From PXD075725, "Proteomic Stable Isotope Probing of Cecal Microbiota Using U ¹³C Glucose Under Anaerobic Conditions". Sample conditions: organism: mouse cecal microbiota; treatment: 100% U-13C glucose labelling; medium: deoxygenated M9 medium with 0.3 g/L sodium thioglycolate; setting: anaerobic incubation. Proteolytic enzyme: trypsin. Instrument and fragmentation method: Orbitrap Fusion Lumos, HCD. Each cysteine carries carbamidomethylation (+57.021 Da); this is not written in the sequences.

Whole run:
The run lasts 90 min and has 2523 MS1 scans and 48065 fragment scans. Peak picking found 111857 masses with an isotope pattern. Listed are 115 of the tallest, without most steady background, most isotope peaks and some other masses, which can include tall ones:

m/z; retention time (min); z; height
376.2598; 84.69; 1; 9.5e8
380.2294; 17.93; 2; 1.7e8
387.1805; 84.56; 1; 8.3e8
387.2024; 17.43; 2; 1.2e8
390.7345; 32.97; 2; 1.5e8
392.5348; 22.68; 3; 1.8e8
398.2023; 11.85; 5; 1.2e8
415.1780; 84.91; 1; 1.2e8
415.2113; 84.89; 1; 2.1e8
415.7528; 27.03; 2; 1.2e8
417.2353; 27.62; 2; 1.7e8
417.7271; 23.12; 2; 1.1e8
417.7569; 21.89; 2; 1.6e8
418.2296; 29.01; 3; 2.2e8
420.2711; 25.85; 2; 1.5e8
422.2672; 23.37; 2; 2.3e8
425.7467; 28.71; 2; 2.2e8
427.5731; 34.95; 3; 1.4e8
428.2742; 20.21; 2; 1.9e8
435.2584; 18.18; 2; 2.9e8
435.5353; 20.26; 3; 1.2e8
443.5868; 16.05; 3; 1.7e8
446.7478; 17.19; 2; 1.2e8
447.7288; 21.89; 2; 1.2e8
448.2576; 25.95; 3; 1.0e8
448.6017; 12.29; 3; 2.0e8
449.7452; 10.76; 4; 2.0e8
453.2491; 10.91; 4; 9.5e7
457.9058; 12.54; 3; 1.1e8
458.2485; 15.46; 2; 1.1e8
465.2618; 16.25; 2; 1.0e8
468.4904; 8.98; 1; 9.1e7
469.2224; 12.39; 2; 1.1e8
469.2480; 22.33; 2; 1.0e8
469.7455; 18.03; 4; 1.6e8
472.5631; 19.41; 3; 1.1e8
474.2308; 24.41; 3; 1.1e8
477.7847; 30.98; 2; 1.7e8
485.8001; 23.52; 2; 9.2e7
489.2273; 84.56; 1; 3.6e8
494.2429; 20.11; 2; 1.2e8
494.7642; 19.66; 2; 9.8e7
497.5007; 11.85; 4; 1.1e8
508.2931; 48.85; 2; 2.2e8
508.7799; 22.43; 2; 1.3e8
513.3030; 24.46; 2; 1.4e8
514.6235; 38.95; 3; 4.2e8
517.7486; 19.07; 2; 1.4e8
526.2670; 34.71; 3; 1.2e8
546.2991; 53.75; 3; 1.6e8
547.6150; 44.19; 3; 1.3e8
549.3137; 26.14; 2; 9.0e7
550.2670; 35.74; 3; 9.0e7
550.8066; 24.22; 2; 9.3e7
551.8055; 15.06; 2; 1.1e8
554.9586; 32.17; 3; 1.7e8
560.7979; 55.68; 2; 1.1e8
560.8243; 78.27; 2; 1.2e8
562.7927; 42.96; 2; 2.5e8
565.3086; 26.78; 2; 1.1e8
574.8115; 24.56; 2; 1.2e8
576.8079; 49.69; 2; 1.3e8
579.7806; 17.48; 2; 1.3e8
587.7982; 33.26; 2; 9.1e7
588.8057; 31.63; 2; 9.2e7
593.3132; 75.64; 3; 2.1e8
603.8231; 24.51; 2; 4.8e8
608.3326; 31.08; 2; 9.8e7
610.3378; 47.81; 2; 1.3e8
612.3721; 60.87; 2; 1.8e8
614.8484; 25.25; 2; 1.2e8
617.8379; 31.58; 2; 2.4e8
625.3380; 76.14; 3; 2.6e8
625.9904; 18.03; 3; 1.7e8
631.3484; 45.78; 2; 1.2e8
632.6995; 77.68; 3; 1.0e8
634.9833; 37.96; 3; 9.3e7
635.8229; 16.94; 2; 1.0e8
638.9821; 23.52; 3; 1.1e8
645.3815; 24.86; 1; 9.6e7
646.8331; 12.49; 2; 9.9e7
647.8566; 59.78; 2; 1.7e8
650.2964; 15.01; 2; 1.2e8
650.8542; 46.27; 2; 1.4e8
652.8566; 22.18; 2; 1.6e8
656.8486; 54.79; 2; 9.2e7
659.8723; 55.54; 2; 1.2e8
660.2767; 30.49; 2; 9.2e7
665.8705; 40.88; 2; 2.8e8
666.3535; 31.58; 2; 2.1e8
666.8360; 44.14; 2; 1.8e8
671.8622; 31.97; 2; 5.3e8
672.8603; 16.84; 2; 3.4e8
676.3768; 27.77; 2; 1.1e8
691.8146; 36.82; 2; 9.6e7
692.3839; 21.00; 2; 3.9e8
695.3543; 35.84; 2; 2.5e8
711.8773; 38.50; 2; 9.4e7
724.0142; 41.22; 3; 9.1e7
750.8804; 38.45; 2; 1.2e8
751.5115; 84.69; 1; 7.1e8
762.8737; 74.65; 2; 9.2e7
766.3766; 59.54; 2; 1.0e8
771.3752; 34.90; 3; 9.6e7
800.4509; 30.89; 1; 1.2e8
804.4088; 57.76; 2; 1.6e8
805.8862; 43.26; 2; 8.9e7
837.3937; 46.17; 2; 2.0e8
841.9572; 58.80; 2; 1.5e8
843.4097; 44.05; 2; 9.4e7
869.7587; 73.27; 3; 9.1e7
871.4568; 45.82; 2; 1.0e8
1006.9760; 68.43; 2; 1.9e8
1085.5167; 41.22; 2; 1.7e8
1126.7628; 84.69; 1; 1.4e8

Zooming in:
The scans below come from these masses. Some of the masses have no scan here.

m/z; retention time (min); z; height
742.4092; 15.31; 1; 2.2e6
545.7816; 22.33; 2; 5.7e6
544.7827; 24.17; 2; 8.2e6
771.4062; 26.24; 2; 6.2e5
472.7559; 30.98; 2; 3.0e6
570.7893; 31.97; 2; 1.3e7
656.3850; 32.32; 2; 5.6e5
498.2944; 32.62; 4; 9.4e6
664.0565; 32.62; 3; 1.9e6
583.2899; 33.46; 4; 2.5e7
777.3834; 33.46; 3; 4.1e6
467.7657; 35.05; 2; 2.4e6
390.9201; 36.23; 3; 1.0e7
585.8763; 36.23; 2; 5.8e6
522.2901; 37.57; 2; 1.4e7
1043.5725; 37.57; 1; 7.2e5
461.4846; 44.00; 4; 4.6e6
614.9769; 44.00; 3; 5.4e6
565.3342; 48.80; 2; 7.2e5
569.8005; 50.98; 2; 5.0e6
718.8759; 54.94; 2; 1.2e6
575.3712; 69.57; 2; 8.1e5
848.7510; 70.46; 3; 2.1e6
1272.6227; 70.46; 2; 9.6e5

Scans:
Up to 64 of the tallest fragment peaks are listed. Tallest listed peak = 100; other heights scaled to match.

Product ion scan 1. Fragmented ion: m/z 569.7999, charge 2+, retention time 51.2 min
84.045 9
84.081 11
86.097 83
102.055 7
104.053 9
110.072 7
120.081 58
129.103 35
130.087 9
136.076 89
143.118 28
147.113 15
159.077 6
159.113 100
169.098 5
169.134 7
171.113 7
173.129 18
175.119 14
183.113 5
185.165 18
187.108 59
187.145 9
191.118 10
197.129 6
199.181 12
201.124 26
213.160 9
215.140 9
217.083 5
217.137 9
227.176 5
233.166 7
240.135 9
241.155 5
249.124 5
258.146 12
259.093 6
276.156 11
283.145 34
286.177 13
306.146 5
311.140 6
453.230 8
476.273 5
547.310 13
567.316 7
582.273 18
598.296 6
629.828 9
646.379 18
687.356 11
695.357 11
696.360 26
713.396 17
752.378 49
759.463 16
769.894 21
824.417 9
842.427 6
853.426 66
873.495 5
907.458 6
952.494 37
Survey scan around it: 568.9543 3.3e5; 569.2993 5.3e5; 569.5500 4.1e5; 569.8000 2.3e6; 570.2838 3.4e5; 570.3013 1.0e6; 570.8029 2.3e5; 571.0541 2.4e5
Matches:
#1 SVVTGVE[Methyl]MFR	long shot
What each peak is:
- 104.053: immonium M
- 120.081: immonium F
- 159.113: a2+
- 169.098: b2-H2O+
- 175.119: y1+
- 187.108: b2+
- 240.135: internal VTG-H2O
- 258.146: internal VTG
- 286.177: b3+
- 453.230: y3+
- 695.357: y5+
- 752.378: y6+
- 853.426: y7+
- 952.494: y8+

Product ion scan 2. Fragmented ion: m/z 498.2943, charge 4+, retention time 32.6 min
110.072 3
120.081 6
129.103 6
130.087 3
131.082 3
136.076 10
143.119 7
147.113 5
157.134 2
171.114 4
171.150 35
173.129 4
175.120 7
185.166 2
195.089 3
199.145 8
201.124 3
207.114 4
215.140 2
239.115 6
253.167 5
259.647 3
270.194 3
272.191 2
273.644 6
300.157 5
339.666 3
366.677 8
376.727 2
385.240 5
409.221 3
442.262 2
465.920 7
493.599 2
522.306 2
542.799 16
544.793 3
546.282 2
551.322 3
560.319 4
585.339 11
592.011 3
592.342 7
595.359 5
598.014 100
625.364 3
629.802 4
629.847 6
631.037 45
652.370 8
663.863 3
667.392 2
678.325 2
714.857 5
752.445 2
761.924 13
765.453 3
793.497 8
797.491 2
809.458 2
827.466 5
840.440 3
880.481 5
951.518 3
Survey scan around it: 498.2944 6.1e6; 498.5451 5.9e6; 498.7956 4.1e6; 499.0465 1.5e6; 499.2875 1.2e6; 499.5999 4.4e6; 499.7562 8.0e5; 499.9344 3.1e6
Matches:
#1 VVIRPVEISNNPEVIRR	near certain
What each peak is:
- 171.150: a2+
- 173.129: internal IS-CO
- 175.120: y1+
- 199.145: b2+
- 201.124: internal IS
- 270.194: internal IR
- 272.191: y4++
- 376.727: y6-NH3++
- 385.240: y6++
- 442.262: y7++
- 542.799: y9++
- 560.319: y14+++
- 595.359: internal PEVIR
- 598.014: y15+++
- 631.037: y16+++
- 663.863: y11++
- 752.445: y6-NH3+
- 761.924: y13++
- 793.497: b7+

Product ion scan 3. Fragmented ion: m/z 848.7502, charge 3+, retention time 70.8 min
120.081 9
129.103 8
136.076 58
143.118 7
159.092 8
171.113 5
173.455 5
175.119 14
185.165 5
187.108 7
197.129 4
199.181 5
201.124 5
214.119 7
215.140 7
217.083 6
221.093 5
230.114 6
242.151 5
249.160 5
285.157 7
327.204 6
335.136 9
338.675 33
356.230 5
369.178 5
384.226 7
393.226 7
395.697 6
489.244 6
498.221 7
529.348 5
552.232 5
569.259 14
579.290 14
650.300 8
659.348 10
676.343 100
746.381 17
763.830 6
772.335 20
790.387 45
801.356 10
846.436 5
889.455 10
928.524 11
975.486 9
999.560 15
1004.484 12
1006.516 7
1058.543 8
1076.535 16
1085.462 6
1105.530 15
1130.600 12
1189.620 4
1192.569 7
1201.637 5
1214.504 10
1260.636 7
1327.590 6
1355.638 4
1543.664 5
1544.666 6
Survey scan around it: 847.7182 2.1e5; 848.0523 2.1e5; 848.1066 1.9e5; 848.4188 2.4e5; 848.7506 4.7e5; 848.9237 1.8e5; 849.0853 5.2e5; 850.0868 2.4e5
Matches:
#1 IGNVLGEYSCVYLTQTSGLNAER	near certain
What each peak is:
- 136.076: immonium Y
- 143.118: a2+
- 171.113: b2+
- 175.119: y1+
- 285.157: b3+
- 327.204: internal NVL
- 356.230: a4+
- 384.226: b4+
- 489.244: y4+
- 659.348: y6+
- 746.381: y7+
- 846.436: b8+
- 975.486: y9+
- 1076.535: y10+
- 1189.620: y11+
- 1192.569: b11+
- 1355.638: b12+

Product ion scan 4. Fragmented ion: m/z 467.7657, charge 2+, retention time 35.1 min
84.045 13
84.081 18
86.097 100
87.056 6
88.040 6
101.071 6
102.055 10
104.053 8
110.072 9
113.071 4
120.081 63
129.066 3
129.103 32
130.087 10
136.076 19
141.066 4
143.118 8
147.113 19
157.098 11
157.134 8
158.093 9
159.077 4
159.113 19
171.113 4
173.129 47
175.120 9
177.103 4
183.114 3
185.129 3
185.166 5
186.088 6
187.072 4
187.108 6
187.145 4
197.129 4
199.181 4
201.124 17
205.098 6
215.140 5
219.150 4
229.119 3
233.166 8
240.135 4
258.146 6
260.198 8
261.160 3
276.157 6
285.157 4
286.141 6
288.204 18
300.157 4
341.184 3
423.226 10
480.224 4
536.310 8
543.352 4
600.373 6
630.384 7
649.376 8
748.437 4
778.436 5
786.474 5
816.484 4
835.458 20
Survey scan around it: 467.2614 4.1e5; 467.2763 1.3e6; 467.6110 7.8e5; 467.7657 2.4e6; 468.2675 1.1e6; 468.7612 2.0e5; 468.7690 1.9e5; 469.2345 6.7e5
Matches:
#1 VGEILFEK	near certain
What each peak is:
- 84.045: immonium E-H2O
- 84.081: immonium K-NH3
- 86.097: immonium L/I
- 102.055: immonium E
- 120.081: immonium F
- 129.103: a2+
- 130.087: y1-NH3+
- 147.113: y1+
- 157.098: b2+
- 159.077: internal GE-CO
- 187.072: internal GE
- 233.166: internal LF-CO
- 258.146: a3+
- 261.160: internal LF
- 276.157: y2+
- 286.141: b3+
- 300.157: internal GEI
- 423.226: y3+
- 536.310: y4+
- 778.436: y6+
- 835.458: y7+

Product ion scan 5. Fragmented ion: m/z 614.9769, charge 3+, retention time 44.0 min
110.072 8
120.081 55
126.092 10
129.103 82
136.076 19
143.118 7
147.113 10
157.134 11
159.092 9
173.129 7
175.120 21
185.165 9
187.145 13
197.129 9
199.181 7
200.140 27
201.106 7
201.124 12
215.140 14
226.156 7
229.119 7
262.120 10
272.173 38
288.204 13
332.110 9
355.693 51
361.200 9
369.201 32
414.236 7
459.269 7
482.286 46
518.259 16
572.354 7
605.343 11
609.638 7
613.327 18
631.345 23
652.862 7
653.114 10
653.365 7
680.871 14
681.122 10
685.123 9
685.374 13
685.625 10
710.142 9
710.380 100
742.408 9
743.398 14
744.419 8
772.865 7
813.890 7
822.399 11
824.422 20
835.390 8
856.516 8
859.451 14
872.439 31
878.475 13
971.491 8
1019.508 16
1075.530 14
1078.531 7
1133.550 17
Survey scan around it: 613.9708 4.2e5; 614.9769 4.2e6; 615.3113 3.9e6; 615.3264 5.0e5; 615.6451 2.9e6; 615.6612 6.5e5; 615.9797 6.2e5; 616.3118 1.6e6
Matches:
#1 AKVDSLEEFNPMLGHR	near certain
What each peak is:
- 110.072: immonium H
- 120.081: immonium F
- 173.129: internal SL-CO
- 175.120: y1+
- 200.140: b2+
- 201.124: internal SL
- 262.120: internal FN
- 355.693: y6++
- 369.201: y3+
- 414.236: b4+
- 482.286: y4+
- 613.327: y5+
- 710.380: y6+
- 743.398: b7+
- 772.865: y13++
- 813.890: y14-NH3++
- 822.399: y14++
- 824.422: y7+
- 872.439: b8+
- 971.491: y8+
- 1019.508: b9+
- 1133.550: b10+

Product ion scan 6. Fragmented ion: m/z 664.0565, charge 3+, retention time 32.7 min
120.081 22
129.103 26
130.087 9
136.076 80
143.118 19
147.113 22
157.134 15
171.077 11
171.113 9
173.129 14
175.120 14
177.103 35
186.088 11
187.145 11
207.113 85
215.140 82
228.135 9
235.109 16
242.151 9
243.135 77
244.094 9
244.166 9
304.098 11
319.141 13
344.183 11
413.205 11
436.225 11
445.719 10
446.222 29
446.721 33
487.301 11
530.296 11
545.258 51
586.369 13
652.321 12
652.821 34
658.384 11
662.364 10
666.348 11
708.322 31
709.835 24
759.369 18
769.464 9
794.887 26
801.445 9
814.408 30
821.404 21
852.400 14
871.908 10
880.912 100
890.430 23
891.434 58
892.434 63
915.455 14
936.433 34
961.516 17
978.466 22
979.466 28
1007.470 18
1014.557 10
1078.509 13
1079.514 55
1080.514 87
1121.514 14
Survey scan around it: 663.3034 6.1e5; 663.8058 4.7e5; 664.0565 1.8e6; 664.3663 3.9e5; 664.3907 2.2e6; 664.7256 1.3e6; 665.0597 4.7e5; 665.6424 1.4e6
Matches:
#1 VVIRPVEISNNPEVIRR	toss-up
What each peak is:
- 175.120: y1+
- 658.384: p-NH3+++
- 769.464: y6+
Further peaks fit a co-eluting peptide: GFNADLYPDGEK (2+, m/z 663.30): y1+ 147.113, b3+ 319.141, y5+ 545.258, y6+ 708.322, y7+ 821.404, y8+ 936.433, y9+ 1007.470, y10+ 1121.514

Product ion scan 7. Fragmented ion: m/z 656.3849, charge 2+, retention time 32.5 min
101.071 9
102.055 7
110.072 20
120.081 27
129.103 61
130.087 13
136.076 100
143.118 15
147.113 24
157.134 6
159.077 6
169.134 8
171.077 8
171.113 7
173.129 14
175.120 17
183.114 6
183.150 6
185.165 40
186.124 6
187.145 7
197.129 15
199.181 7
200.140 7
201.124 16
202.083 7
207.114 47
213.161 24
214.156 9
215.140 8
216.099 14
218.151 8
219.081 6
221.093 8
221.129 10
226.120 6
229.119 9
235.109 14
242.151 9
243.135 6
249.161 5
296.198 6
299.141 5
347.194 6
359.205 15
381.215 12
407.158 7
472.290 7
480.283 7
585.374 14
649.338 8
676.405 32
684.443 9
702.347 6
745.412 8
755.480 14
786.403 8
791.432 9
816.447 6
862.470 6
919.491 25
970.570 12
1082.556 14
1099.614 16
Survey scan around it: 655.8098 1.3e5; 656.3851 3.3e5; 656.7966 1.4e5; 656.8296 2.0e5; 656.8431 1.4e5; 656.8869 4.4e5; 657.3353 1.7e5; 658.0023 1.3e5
Matches:
#1 IVESQAVLISPR	near certain
What each peak is:
- 101.071: immonium Q
- 102.055: immonium E
- 175.120: y1+
- 185.165: a2+
- 213.161: b2+
- 359.205: y3+
- 472.290: y4+
- 585.374: y5+
- 684.443: y6+
- 755.480: y7+
- 970.570: y9+
- 1099.614: y10+

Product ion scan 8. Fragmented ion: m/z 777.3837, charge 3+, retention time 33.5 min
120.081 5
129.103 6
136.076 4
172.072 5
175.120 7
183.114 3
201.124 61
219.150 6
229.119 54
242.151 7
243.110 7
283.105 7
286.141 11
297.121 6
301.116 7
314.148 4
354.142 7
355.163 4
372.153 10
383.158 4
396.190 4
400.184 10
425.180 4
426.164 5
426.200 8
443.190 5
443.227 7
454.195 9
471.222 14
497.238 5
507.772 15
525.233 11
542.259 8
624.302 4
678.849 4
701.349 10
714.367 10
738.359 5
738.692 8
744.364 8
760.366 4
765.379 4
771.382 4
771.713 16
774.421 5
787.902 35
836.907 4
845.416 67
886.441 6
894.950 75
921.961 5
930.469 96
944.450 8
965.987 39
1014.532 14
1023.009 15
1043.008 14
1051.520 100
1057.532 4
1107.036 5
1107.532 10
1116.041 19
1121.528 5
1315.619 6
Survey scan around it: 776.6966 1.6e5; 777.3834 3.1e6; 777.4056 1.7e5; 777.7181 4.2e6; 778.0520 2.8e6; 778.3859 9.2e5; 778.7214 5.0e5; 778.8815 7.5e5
Matches: unknown

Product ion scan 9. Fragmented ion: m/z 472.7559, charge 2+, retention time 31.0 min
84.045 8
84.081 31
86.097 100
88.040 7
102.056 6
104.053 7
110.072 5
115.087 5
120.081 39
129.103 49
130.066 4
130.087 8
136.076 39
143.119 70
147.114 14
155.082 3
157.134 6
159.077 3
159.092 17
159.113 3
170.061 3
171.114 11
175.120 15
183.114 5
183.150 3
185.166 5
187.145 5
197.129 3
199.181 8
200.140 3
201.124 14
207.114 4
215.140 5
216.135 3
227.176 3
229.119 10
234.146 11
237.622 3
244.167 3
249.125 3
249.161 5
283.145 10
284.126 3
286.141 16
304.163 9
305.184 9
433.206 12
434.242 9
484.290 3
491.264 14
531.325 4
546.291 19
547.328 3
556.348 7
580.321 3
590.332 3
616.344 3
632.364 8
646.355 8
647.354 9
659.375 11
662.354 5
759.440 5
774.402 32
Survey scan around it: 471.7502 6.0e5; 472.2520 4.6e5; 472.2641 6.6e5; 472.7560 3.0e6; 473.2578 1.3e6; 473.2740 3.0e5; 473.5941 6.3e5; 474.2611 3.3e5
Matches:
#1 SPTIIEER	likely
What each peak is:
- 84.045: immonium E-H2O
- 86.097: immonium L/I
- 102.056: immonium E
- 175.120: y1+
- 286.141: b3+
- 304.163: y2+
- 433.206: y3+
- 546.291: y4+
- 659.375: y5+

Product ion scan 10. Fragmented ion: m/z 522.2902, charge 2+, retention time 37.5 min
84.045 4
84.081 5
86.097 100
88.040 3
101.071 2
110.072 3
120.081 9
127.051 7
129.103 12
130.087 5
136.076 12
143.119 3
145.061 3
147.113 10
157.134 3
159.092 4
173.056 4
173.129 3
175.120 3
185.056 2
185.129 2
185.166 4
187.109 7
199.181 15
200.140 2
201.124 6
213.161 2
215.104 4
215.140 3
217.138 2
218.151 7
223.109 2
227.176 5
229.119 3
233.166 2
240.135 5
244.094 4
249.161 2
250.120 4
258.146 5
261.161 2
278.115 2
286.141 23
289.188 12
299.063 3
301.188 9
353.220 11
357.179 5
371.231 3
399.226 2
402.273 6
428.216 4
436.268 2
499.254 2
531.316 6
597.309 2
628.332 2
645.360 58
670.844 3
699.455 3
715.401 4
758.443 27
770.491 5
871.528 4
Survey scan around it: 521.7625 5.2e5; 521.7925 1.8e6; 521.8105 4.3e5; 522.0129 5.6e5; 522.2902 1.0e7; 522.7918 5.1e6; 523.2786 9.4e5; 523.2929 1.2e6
Matches:
#1 GDLINEIAAK	near certain
What each peak is:
- 84.045: immonium E-H2O
- 84.081: immonium K-NH3
- 86.097: immonium L/I
- 88.040: immonium D
- 129.103: y1-H2O+
- 130.087: y1-NH3+
- 145.061: a2+
- 147.113: y1+
- 157.134: internal IA-CO
- 173.056: b2+
- 185.129: internal IA
- 199.181: internal LI-CO
- 200.140: y2-H2O+
- 201.124: y2-NH3+
- 218.151: y2+
- 227.176: internal LI
- 229.119: internal DL
- 244.094: internal NE
- 258.146: a3+
- 286.141: b3+
- 289.188: y3+
- 357.179: internal INE
- 371.231: a4+
- 399.226: b4+
- 402.273: y4+
- 428.216: internal NEIA
- 436.268: y8++
- 531.316: y5+
- 628.332: y6-NH3+
- 645.360: y6+
- 758.443: y7+
- 871.528: y8+

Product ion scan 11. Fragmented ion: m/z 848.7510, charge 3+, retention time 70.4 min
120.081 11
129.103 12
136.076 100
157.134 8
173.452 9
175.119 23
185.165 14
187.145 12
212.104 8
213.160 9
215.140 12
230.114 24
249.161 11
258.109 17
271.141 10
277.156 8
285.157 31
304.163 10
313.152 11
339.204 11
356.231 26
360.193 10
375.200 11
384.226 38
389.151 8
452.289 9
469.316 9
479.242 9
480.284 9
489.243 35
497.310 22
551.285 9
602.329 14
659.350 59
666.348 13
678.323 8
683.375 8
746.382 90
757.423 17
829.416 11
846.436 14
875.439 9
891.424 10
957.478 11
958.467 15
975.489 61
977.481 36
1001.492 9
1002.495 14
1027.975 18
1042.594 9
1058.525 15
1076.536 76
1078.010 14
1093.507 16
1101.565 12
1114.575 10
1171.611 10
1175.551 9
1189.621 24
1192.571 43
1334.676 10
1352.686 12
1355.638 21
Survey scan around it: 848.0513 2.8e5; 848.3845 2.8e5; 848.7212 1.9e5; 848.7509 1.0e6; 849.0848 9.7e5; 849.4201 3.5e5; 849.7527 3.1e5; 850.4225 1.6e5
Same precursor as scan 3 and at about the same time. Shared peaks include that scan's b12+, y1+, y4+, y6+, y7+, y9+, y10+ and y11+.
Matches:
#1 IGNVLGEYSCVYLTQTSGLNAER	near certain
What each peak is:
- 136.076: immonium Y
- 175.119: y1+
- 185.165: internal VL-CO
- 187.145: internal LT-CO
- 212.104: internal TQ-H2O
- 213.160: internal VL
- 215.140: internal LT
- 230.114: internal TQ
- 249.161: internal YL-CO
- 271.141: internal GNV
- 277.156: internal YL
- 285.157: b3+
- 304.163: y2+
- 356.231: a4+
- 375.200: y3+
- 384.226: b4+
- 469.316: a5+
- 479.242: y9-H2O++
- 480.284: b5-NH3+
- 489.243: y4+
- 497.310: b5+
- 602.329: y5+
- 659.350: y6+
- 666.348: b7-NH3+
- 683.375: b7+
- 746.382: y7+
- 829.416: b8-NH3+
- 846.436: b8+
- 957.478: y9-H2O+
- 958.467: y9-NH3+
- 975.489: y9+
- 1058.525: y10-H2O+
- 1076.536: y10+
- 1093.507: b10+
- 1171.611: y11-H2O+
- 1175.551: b11-NH3+
- 1189.621: y11+
- 1192.571: b11+
- 1334.676: y12-H2O+
- 1352.686: y12+
- 1355.638: b12+

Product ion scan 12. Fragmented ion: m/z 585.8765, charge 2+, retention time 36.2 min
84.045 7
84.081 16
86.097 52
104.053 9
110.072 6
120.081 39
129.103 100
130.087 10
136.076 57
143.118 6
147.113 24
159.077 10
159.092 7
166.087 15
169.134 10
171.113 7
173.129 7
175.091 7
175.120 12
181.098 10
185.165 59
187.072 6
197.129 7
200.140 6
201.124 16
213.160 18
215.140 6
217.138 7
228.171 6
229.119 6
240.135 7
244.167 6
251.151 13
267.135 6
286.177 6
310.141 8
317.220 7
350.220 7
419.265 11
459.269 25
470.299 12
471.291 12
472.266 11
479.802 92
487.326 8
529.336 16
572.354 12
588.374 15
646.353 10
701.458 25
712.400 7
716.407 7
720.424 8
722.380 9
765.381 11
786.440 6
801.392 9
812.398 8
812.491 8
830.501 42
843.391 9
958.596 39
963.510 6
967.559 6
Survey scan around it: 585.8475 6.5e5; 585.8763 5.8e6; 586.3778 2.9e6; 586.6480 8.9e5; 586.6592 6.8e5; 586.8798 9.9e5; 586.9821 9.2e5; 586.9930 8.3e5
Matches:
#1 LVKELTGLGLK	near certain
What each peak is:
- 84.045: immonium E-H2O
- 84.081: immonium K-NH3
- 86.097: immonium L/I
- 129.103: y1-H2O+
- 130.087: y1-NH3+
- 143.118: internal GL-CO
- 147.113: y1+
- 159.077: internal TG
- 171.113: internal GL
- 185.165: a2+
- 197.129: internal LT-H2O
- 213.160: b2+
- 215.140: internal LT
- 228.171: internal VK
- 244.167: y5++
- 286.177: y6-NH3++
- 317.220: y3+
- 470.299: b4+
- 471.291: y9-NH3++
- 479.802: y9++
- 487.326: y5+
- 529.336: y10++
- 588.374: y6+
- 701.458: y7+
- 812.491: y8-H2O+
- 830.501: y8+
- 958.596: y9+

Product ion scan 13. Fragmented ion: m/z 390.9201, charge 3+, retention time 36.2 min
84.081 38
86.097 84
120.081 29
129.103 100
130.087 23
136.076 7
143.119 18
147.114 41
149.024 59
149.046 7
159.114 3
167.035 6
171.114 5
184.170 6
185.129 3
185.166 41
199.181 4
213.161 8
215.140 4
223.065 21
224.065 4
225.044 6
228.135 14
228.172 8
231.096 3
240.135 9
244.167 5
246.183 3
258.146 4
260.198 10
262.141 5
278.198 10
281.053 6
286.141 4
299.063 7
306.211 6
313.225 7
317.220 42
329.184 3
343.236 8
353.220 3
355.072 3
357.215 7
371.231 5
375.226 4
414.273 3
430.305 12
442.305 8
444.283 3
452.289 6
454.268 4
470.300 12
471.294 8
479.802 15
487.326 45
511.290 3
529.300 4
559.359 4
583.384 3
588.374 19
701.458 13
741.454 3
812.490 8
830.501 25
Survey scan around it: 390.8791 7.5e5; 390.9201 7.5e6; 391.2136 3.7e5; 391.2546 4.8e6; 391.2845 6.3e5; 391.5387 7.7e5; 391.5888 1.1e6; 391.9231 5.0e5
The same neutral mass as scan 12, in a different charge state and at about the same time. Shared peaks include that scan's y1+, y3+, y5+, y5++, y6+, y7+, y8+ and y9++.
Matches:
#1 LVKELTGLGLK	near certain
What each peak is:
- 84.081: immonium K-NH3
- 86.097: immonium L/I
- 129.103: y1-H2O+
- 130.087: y1-NH3+
- 143.119: internal GL-CO
- 147.114: y1+
- 159.114: y3++
- 171.114: internal GL
- 185.166: a2+
- 213.161: b2+
- 215.140: internal LT
- 228.135: internal GLG
- 228.172: internal VK
- 240.135: internal KE-H2O
- 244.167: y5++
- 258.146: internal KE
- 260.198: y2+
- 317.220: y3+
- 329.184: internal TGLG
- 357.215: internal VKE
- 371.231: b7++
- 430.305: y4+
- 442.305: a4+
- 452.289: b4-H2O+
- 470.300: b4+
- 471.294: y9-NH3++
- 479.802: y9++
- 487.326: y5+
- 583.384: b5+
- 588.374: y6+
- 701.458: y7+
- 741.454: b7+
- 812.490: y8-H2O+
- 830.501: y8+

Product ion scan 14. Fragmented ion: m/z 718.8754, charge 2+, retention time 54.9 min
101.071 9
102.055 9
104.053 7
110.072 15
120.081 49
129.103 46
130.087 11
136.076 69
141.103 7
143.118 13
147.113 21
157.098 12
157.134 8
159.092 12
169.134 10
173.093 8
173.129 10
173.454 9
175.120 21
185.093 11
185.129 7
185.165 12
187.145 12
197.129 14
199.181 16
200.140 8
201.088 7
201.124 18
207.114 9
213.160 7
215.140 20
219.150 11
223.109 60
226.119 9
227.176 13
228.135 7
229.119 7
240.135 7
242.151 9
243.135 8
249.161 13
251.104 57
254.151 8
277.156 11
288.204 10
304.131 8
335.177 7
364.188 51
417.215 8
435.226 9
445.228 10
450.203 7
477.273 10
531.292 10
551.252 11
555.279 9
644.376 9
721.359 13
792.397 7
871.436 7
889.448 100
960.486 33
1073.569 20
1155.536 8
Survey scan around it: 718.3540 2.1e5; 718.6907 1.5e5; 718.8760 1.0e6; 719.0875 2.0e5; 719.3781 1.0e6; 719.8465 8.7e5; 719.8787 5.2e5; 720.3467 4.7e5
Matches:
#1 SYILAPAGLTDGMK	near certain
What each peak is:
- 104.053: immonium M
- 129.103: y1-H2O+
- 130.087: y1-NH3+
- 136.076: immonium Y
- 147.113: y1+
- 157.134: internal LA-CO
- 185.129: internal LA
- 187.145: internal LT-CO
- 197.129: internal LT-H2O
- 199.181: internal IL-CO
- 215.140: internal LT
- 223.109: a2+
- 226.119: internal PAG
- 227.176: internal IL
- 240.135: internal APA
- 242.151: internal AGL
- 249.161: internal YI-CO
- 251.104: b2+
- 277.156: internal YI
- 335.177: y3+
- 364.188: b3+
- 445.228: y9++
- 450.203: y4+
- 477.273: b4+
- 551.252: y5+
- 555.279: internal PAGLTD
- 721.359: y7+
- 792.397: y8+
- 871.436: y9-H2O+
- 889.448: y9+
- 960.486: y10+
- 1073.569: y11+

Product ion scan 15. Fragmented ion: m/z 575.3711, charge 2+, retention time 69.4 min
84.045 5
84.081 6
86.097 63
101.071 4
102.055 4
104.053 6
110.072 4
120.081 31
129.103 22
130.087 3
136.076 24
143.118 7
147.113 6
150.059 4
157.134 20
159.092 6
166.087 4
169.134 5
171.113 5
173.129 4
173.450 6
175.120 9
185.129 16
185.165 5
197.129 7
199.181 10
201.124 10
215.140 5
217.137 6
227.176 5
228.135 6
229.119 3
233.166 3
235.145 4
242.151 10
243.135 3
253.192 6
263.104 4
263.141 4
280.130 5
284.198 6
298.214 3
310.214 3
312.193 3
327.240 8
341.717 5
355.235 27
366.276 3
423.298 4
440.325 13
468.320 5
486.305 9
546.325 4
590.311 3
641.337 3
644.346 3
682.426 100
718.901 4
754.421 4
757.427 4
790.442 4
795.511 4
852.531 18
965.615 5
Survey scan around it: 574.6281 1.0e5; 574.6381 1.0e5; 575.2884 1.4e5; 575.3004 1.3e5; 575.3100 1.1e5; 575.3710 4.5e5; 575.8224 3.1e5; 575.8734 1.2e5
Matches:
#1 ALLGLPVPTIR	near certain
What each peak is:
- 86.097: immonium L/I
- 143.118: internal LG-CO
- 157.134: a2+
- 169.134: internal PV-CO
- 171.113: internal LG
- 175.120: y1+
- 185.129: b2+
- 197.129: internal PV
- 199.181: internal LL-CO
- 215.140: internal TI
- 227.176: internal LL
- 284.198: internal LLG
- 298.214: b3+
- 310.214: internal LPV
- 312.193: internal PTI
- 327.240: a4+
- 341.717: y6++
- 355.235: b4+
- 440.325: a5+
- 468.320: b5+
- 486.305: y4+
- 682.426: y6+
- 795.511: y7+
- 852.531: y8+
- 965.615: y9+

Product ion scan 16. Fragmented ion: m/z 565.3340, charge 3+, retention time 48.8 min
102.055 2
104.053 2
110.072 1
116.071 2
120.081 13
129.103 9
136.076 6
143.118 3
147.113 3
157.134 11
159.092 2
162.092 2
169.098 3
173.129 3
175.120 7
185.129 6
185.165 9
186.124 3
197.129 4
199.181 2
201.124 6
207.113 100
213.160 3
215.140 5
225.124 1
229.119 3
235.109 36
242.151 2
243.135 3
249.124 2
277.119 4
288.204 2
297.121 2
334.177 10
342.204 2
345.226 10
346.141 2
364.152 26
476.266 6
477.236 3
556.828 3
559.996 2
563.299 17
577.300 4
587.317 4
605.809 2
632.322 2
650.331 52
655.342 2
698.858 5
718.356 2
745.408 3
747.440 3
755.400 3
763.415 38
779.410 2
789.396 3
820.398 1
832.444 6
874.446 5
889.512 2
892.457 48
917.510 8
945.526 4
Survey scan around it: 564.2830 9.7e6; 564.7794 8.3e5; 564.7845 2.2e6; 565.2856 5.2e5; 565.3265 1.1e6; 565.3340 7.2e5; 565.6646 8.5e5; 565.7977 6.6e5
Matches: unidentified

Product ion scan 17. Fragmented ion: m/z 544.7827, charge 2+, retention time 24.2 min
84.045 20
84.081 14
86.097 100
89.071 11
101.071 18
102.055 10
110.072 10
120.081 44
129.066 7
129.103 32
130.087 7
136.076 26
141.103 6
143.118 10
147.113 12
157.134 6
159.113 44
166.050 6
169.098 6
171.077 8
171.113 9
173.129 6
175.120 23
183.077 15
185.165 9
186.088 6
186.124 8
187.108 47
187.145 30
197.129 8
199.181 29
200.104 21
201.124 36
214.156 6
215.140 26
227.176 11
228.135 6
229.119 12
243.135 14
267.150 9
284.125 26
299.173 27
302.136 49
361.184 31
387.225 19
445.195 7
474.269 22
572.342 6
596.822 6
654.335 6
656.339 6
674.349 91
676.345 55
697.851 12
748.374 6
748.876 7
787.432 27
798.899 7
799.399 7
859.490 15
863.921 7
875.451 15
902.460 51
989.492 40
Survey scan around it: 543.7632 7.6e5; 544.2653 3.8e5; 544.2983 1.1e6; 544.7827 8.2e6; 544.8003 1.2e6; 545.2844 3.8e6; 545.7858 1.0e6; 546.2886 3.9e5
Matches:
#1 VSDIEALGER	near certain
What each peak is:
- 84.045: immonium E-H2O
- 86.097: immonium L/I
- 102.055: immonium E
- 143.118: internal LG-CO
- 159.113: a2+
- 169.098: b2-H2O+
- 171.113: internal LG
- 175.120: y1+
- 187.108: b2+
- 201.124: internal DI-CO
- 215.140: internal IE-CO
- 229.119: internal DI
- 243.135: internal IE
- 284.125: b3-H2O+
- 302.136: b3+
- 361.184: y3+
- 445.195: internal SDIE
- 474.269: y4+
- 656.339: y6-H2O+
- 674.349: y6+
- 787.432: y7+
- 902.460: y8+
- 989.492: y9+

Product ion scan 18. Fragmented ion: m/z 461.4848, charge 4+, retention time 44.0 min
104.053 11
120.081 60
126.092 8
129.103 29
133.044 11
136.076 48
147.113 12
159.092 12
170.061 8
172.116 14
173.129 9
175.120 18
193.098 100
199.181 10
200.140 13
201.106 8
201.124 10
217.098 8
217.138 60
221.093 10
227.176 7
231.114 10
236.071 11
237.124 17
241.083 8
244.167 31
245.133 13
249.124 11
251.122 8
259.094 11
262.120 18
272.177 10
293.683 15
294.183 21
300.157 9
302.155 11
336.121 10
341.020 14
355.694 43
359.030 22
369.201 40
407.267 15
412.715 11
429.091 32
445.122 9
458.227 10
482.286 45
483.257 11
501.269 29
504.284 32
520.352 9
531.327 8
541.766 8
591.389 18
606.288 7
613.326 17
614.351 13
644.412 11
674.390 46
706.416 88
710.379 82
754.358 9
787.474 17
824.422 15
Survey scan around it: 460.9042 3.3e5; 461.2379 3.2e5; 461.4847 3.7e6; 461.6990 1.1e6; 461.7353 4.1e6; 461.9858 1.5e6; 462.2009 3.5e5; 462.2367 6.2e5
Same neutral mass as scan 5, at another charge and at about the same time. Shared peaks include scan 5's b2+, y1+, y3+, y4+, y5+, y6+, y6++ and y7+.
Matches:
#1 AKVDSLEEFNPMLGHR	near certain
What each peak is:
- 104.053: immonium M
- 120.081: immonium F
- 175.120: y1+
- 200.140: b2+
- 302.155: internal MLG
- 355.694: y6++
- 369.201: y3+
- 412.715: y7++
- 482.286: y4+
- 483.257: b5-H2O+
- 501.269: b5+
- 541.766: y9-H2O++
- 606.288: y10-H2O++
- 613.326: y5+
- 614.351: b6+
- 710.379: y6+
- 824.422: y7+

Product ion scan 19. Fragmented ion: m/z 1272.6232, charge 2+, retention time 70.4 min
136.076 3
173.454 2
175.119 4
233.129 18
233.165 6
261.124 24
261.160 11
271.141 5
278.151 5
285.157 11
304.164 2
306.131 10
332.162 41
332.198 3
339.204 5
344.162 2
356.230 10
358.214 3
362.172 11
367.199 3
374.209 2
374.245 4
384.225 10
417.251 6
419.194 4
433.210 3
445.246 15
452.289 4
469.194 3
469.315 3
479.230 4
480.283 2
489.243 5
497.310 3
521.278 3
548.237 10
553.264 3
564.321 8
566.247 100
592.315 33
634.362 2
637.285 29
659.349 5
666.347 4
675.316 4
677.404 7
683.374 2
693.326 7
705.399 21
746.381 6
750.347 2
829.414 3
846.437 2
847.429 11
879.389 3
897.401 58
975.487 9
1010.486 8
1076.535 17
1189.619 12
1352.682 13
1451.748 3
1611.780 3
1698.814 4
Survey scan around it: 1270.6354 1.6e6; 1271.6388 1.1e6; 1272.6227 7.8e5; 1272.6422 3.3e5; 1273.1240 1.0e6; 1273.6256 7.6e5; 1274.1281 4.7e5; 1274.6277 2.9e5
The same neutral mass as scan 11, at another charge and at about the same time. Shared peaks include that scan's y2+, y4+, y6+, y7+, y9+, y10+, y11+ and y12+.
Matches:
#1 IGNVLGEYSCVYLTQTSGLNAER	near certain
What each peak is:
- 136.076: immonium Y
- 175.119: y1+
- 271.141: internal GNV
- 285.157: b3+
- 304.164: y2+
- 356.230: a4+
- 367.199: b4-NH3+
- 384.225: b4+
- 469.315: a5+
- 480.283: b5-NH3+
- 489.243: y4+
- 497.310: b5+
- 659.349: y6+
- 666.347: b7-NH3+
- 683.374: b7+
- 746.381: y7+
- 829.414: b8-NH3+
- 846.437: b8+
- 847.429: y8+
- 975.487: y9+
- 1076.535: y10+
- 1189.619: y11+
- 1352.682: y12+
- 1451.748: y13+
- 1611.780: y14+
- 1698.814: y15+

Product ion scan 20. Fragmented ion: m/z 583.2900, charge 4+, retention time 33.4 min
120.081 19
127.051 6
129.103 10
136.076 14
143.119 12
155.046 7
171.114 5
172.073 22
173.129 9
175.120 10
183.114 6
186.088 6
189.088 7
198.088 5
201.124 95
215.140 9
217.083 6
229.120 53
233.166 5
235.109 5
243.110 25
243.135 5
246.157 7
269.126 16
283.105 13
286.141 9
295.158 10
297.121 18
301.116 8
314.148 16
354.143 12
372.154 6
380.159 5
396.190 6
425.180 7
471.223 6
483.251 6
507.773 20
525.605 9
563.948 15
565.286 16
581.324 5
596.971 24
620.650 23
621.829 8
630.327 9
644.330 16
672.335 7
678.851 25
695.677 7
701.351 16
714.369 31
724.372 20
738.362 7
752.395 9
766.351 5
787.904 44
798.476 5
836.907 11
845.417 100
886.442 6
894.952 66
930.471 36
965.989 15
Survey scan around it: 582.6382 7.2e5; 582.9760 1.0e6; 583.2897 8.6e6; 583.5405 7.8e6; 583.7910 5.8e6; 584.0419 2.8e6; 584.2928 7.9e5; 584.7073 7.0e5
Matches: unidentified

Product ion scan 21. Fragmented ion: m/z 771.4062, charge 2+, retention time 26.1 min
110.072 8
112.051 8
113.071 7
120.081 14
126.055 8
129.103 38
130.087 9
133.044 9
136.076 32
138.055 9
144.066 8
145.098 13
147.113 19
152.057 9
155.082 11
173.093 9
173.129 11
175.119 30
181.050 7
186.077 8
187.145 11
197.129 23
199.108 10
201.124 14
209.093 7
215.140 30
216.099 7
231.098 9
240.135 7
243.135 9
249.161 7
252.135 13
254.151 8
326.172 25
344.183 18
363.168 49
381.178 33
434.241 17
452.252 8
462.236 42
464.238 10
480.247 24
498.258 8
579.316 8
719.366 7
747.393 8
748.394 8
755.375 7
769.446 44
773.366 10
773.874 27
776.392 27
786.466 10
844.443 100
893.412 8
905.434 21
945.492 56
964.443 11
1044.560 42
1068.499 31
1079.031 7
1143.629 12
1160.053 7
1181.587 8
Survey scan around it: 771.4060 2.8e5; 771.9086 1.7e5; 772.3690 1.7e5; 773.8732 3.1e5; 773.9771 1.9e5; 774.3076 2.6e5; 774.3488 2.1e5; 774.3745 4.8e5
Matches:
#1 EPATVVTPPSVSTEK	near certain
What each peak is:
- 129.103: y1-H2O+
- 130.087: y1-NH3+
- 147.113: y1+
- 199.108: a2+
- 209.093: b2-H2O+
- 381.178: b4-H2O+
- 464.238: y4+
- 480.247: b5-H2O+
- 498.258: b5+
- 579.316: b6-H2O+
- 747.393: y7+
- 844.443: y8+
- 945.492: y9+
- 1044.560: y10+
- 1143.629: y11+

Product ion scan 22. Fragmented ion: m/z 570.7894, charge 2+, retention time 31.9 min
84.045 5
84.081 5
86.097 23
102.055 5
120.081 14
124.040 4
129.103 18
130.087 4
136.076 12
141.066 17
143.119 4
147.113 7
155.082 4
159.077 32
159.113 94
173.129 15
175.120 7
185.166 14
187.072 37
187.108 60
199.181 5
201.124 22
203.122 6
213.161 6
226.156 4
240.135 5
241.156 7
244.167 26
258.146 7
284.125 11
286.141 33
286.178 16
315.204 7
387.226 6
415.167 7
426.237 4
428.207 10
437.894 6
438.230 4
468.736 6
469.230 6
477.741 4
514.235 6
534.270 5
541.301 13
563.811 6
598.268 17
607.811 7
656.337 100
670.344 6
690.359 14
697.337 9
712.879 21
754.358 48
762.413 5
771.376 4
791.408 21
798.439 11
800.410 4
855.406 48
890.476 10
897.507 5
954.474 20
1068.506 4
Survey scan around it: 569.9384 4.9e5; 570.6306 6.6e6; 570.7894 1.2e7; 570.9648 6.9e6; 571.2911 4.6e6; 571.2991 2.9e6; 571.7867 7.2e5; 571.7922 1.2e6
Matches:
#1 SVVTGVEM[Oxidation]FR	near certain
What each peak is:
- 84.045: immonium E-H2O
- 102.055: immonium E
- 120.081: immonium F
- 159.113: a2+
- 175.120: y1+
- 187.108: b2+
- 240.135: internal VTG-H2O
- 258.146: internal VTG
- 286.178: b3+
- 387.226: b4+
- 426.237: b5-H2O+
- 428.207: y7++
- 468.736: y8-H2O++
- 477.741: y8++
- 534.270: y4-CH4SO+
- 598.268: y4+
- 690.359: y6-CH4SO+
- 697.337: y5+
- 754.358: y6+
- 791.408: y7-CH4SO+
- 855.406: y7+
- 890.476: y8-CH4SO+
- 954.474: y8+
Further peaks fit a co-eluting peptide: GEVLPGEMVKEPEAPK (3+, m/z 570.63): y1+ 147.113, b2+ 187.072, y2+ 244.167, b3+ 286.141, y3+ 315.204, y5+ 541.301, y6+ 670.344, y7+ 798.439, y8+ 897.507

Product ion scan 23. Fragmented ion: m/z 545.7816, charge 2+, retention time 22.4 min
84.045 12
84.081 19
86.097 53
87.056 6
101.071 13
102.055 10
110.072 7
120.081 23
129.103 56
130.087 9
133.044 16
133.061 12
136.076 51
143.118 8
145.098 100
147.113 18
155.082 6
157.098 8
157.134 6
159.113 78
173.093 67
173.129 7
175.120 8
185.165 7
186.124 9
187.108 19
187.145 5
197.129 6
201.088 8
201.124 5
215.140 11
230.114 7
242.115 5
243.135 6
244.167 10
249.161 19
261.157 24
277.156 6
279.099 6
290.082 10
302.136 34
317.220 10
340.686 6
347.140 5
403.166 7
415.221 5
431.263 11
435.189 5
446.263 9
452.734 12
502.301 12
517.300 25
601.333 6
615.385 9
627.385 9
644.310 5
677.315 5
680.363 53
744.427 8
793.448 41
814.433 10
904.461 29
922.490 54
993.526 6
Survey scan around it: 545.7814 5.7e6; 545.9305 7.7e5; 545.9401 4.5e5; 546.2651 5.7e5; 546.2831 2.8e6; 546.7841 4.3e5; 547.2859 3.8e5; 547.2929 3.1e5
Matches:
#1 SVCELAGIKN	near certain
What each peak is:
- 84.045: immonium E-H2O
- 84.081: immonium K-NH3
- 86.097: immonium L/I
- 87.056: immonium N
- 102.055: immonium E
- 133.044: immonium C(cam)
- 133.061: y1+
- 159.113: a2+
- 187.108: b2+
- 261.157: y2+
- 347.140: b3+
- 403.166: internal CEL
- 431.263: y4+
- 452.734: y8++
- 502.301: y5+
- 615.385: y6+
- 744.427: y7+
- 904.461: y8+

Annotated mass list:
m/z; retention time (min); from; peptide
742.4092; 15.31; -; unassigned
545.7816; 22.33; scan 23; SVCELAGIKN
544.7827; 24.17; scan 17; VSDIEALGER
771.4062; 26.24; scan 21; EPATVVTPPSVSTEK
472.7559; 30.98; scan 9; SPTIIEER (uncertain)
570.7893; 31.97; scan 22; SVVTGVEM[Oxidation]FR
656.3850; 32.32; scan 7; IVESQAVLISPR
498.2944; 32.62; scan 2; VVIRPVEISNNPEVIRR
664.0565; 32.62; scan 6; VVIRPVEISNNPEVIRR (uncertain)
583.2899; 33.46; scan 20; unassigned
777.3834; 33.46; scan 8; unassigned
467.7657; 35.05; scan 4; VGEILFEK
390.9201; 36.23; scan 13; LVKELTGLGLK
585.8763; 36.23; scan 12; LVKELTGLGLK
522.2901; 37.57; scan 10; GDLINEIAAK
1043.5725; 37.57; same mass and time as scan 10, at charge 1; GDLINEIAAK
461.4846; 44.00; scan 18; AKVDSLEEFNPMLGHR
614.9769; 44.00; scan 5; AKVDSLEEFNPMLGHR
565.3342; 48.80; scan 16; unassigned
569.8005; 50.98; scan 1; SVVTGVE[Methyl]MFR (only a guess)
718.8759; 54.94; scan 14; SYILAPAGLTDGMK
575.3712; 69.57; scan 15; ALLGLPVPTIR
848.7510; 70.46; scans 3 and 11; IGNVLGEYSCVYLTQTSGLNAER
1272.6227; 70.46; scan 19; IGNVLGEYSCVYLTQTSGLNAER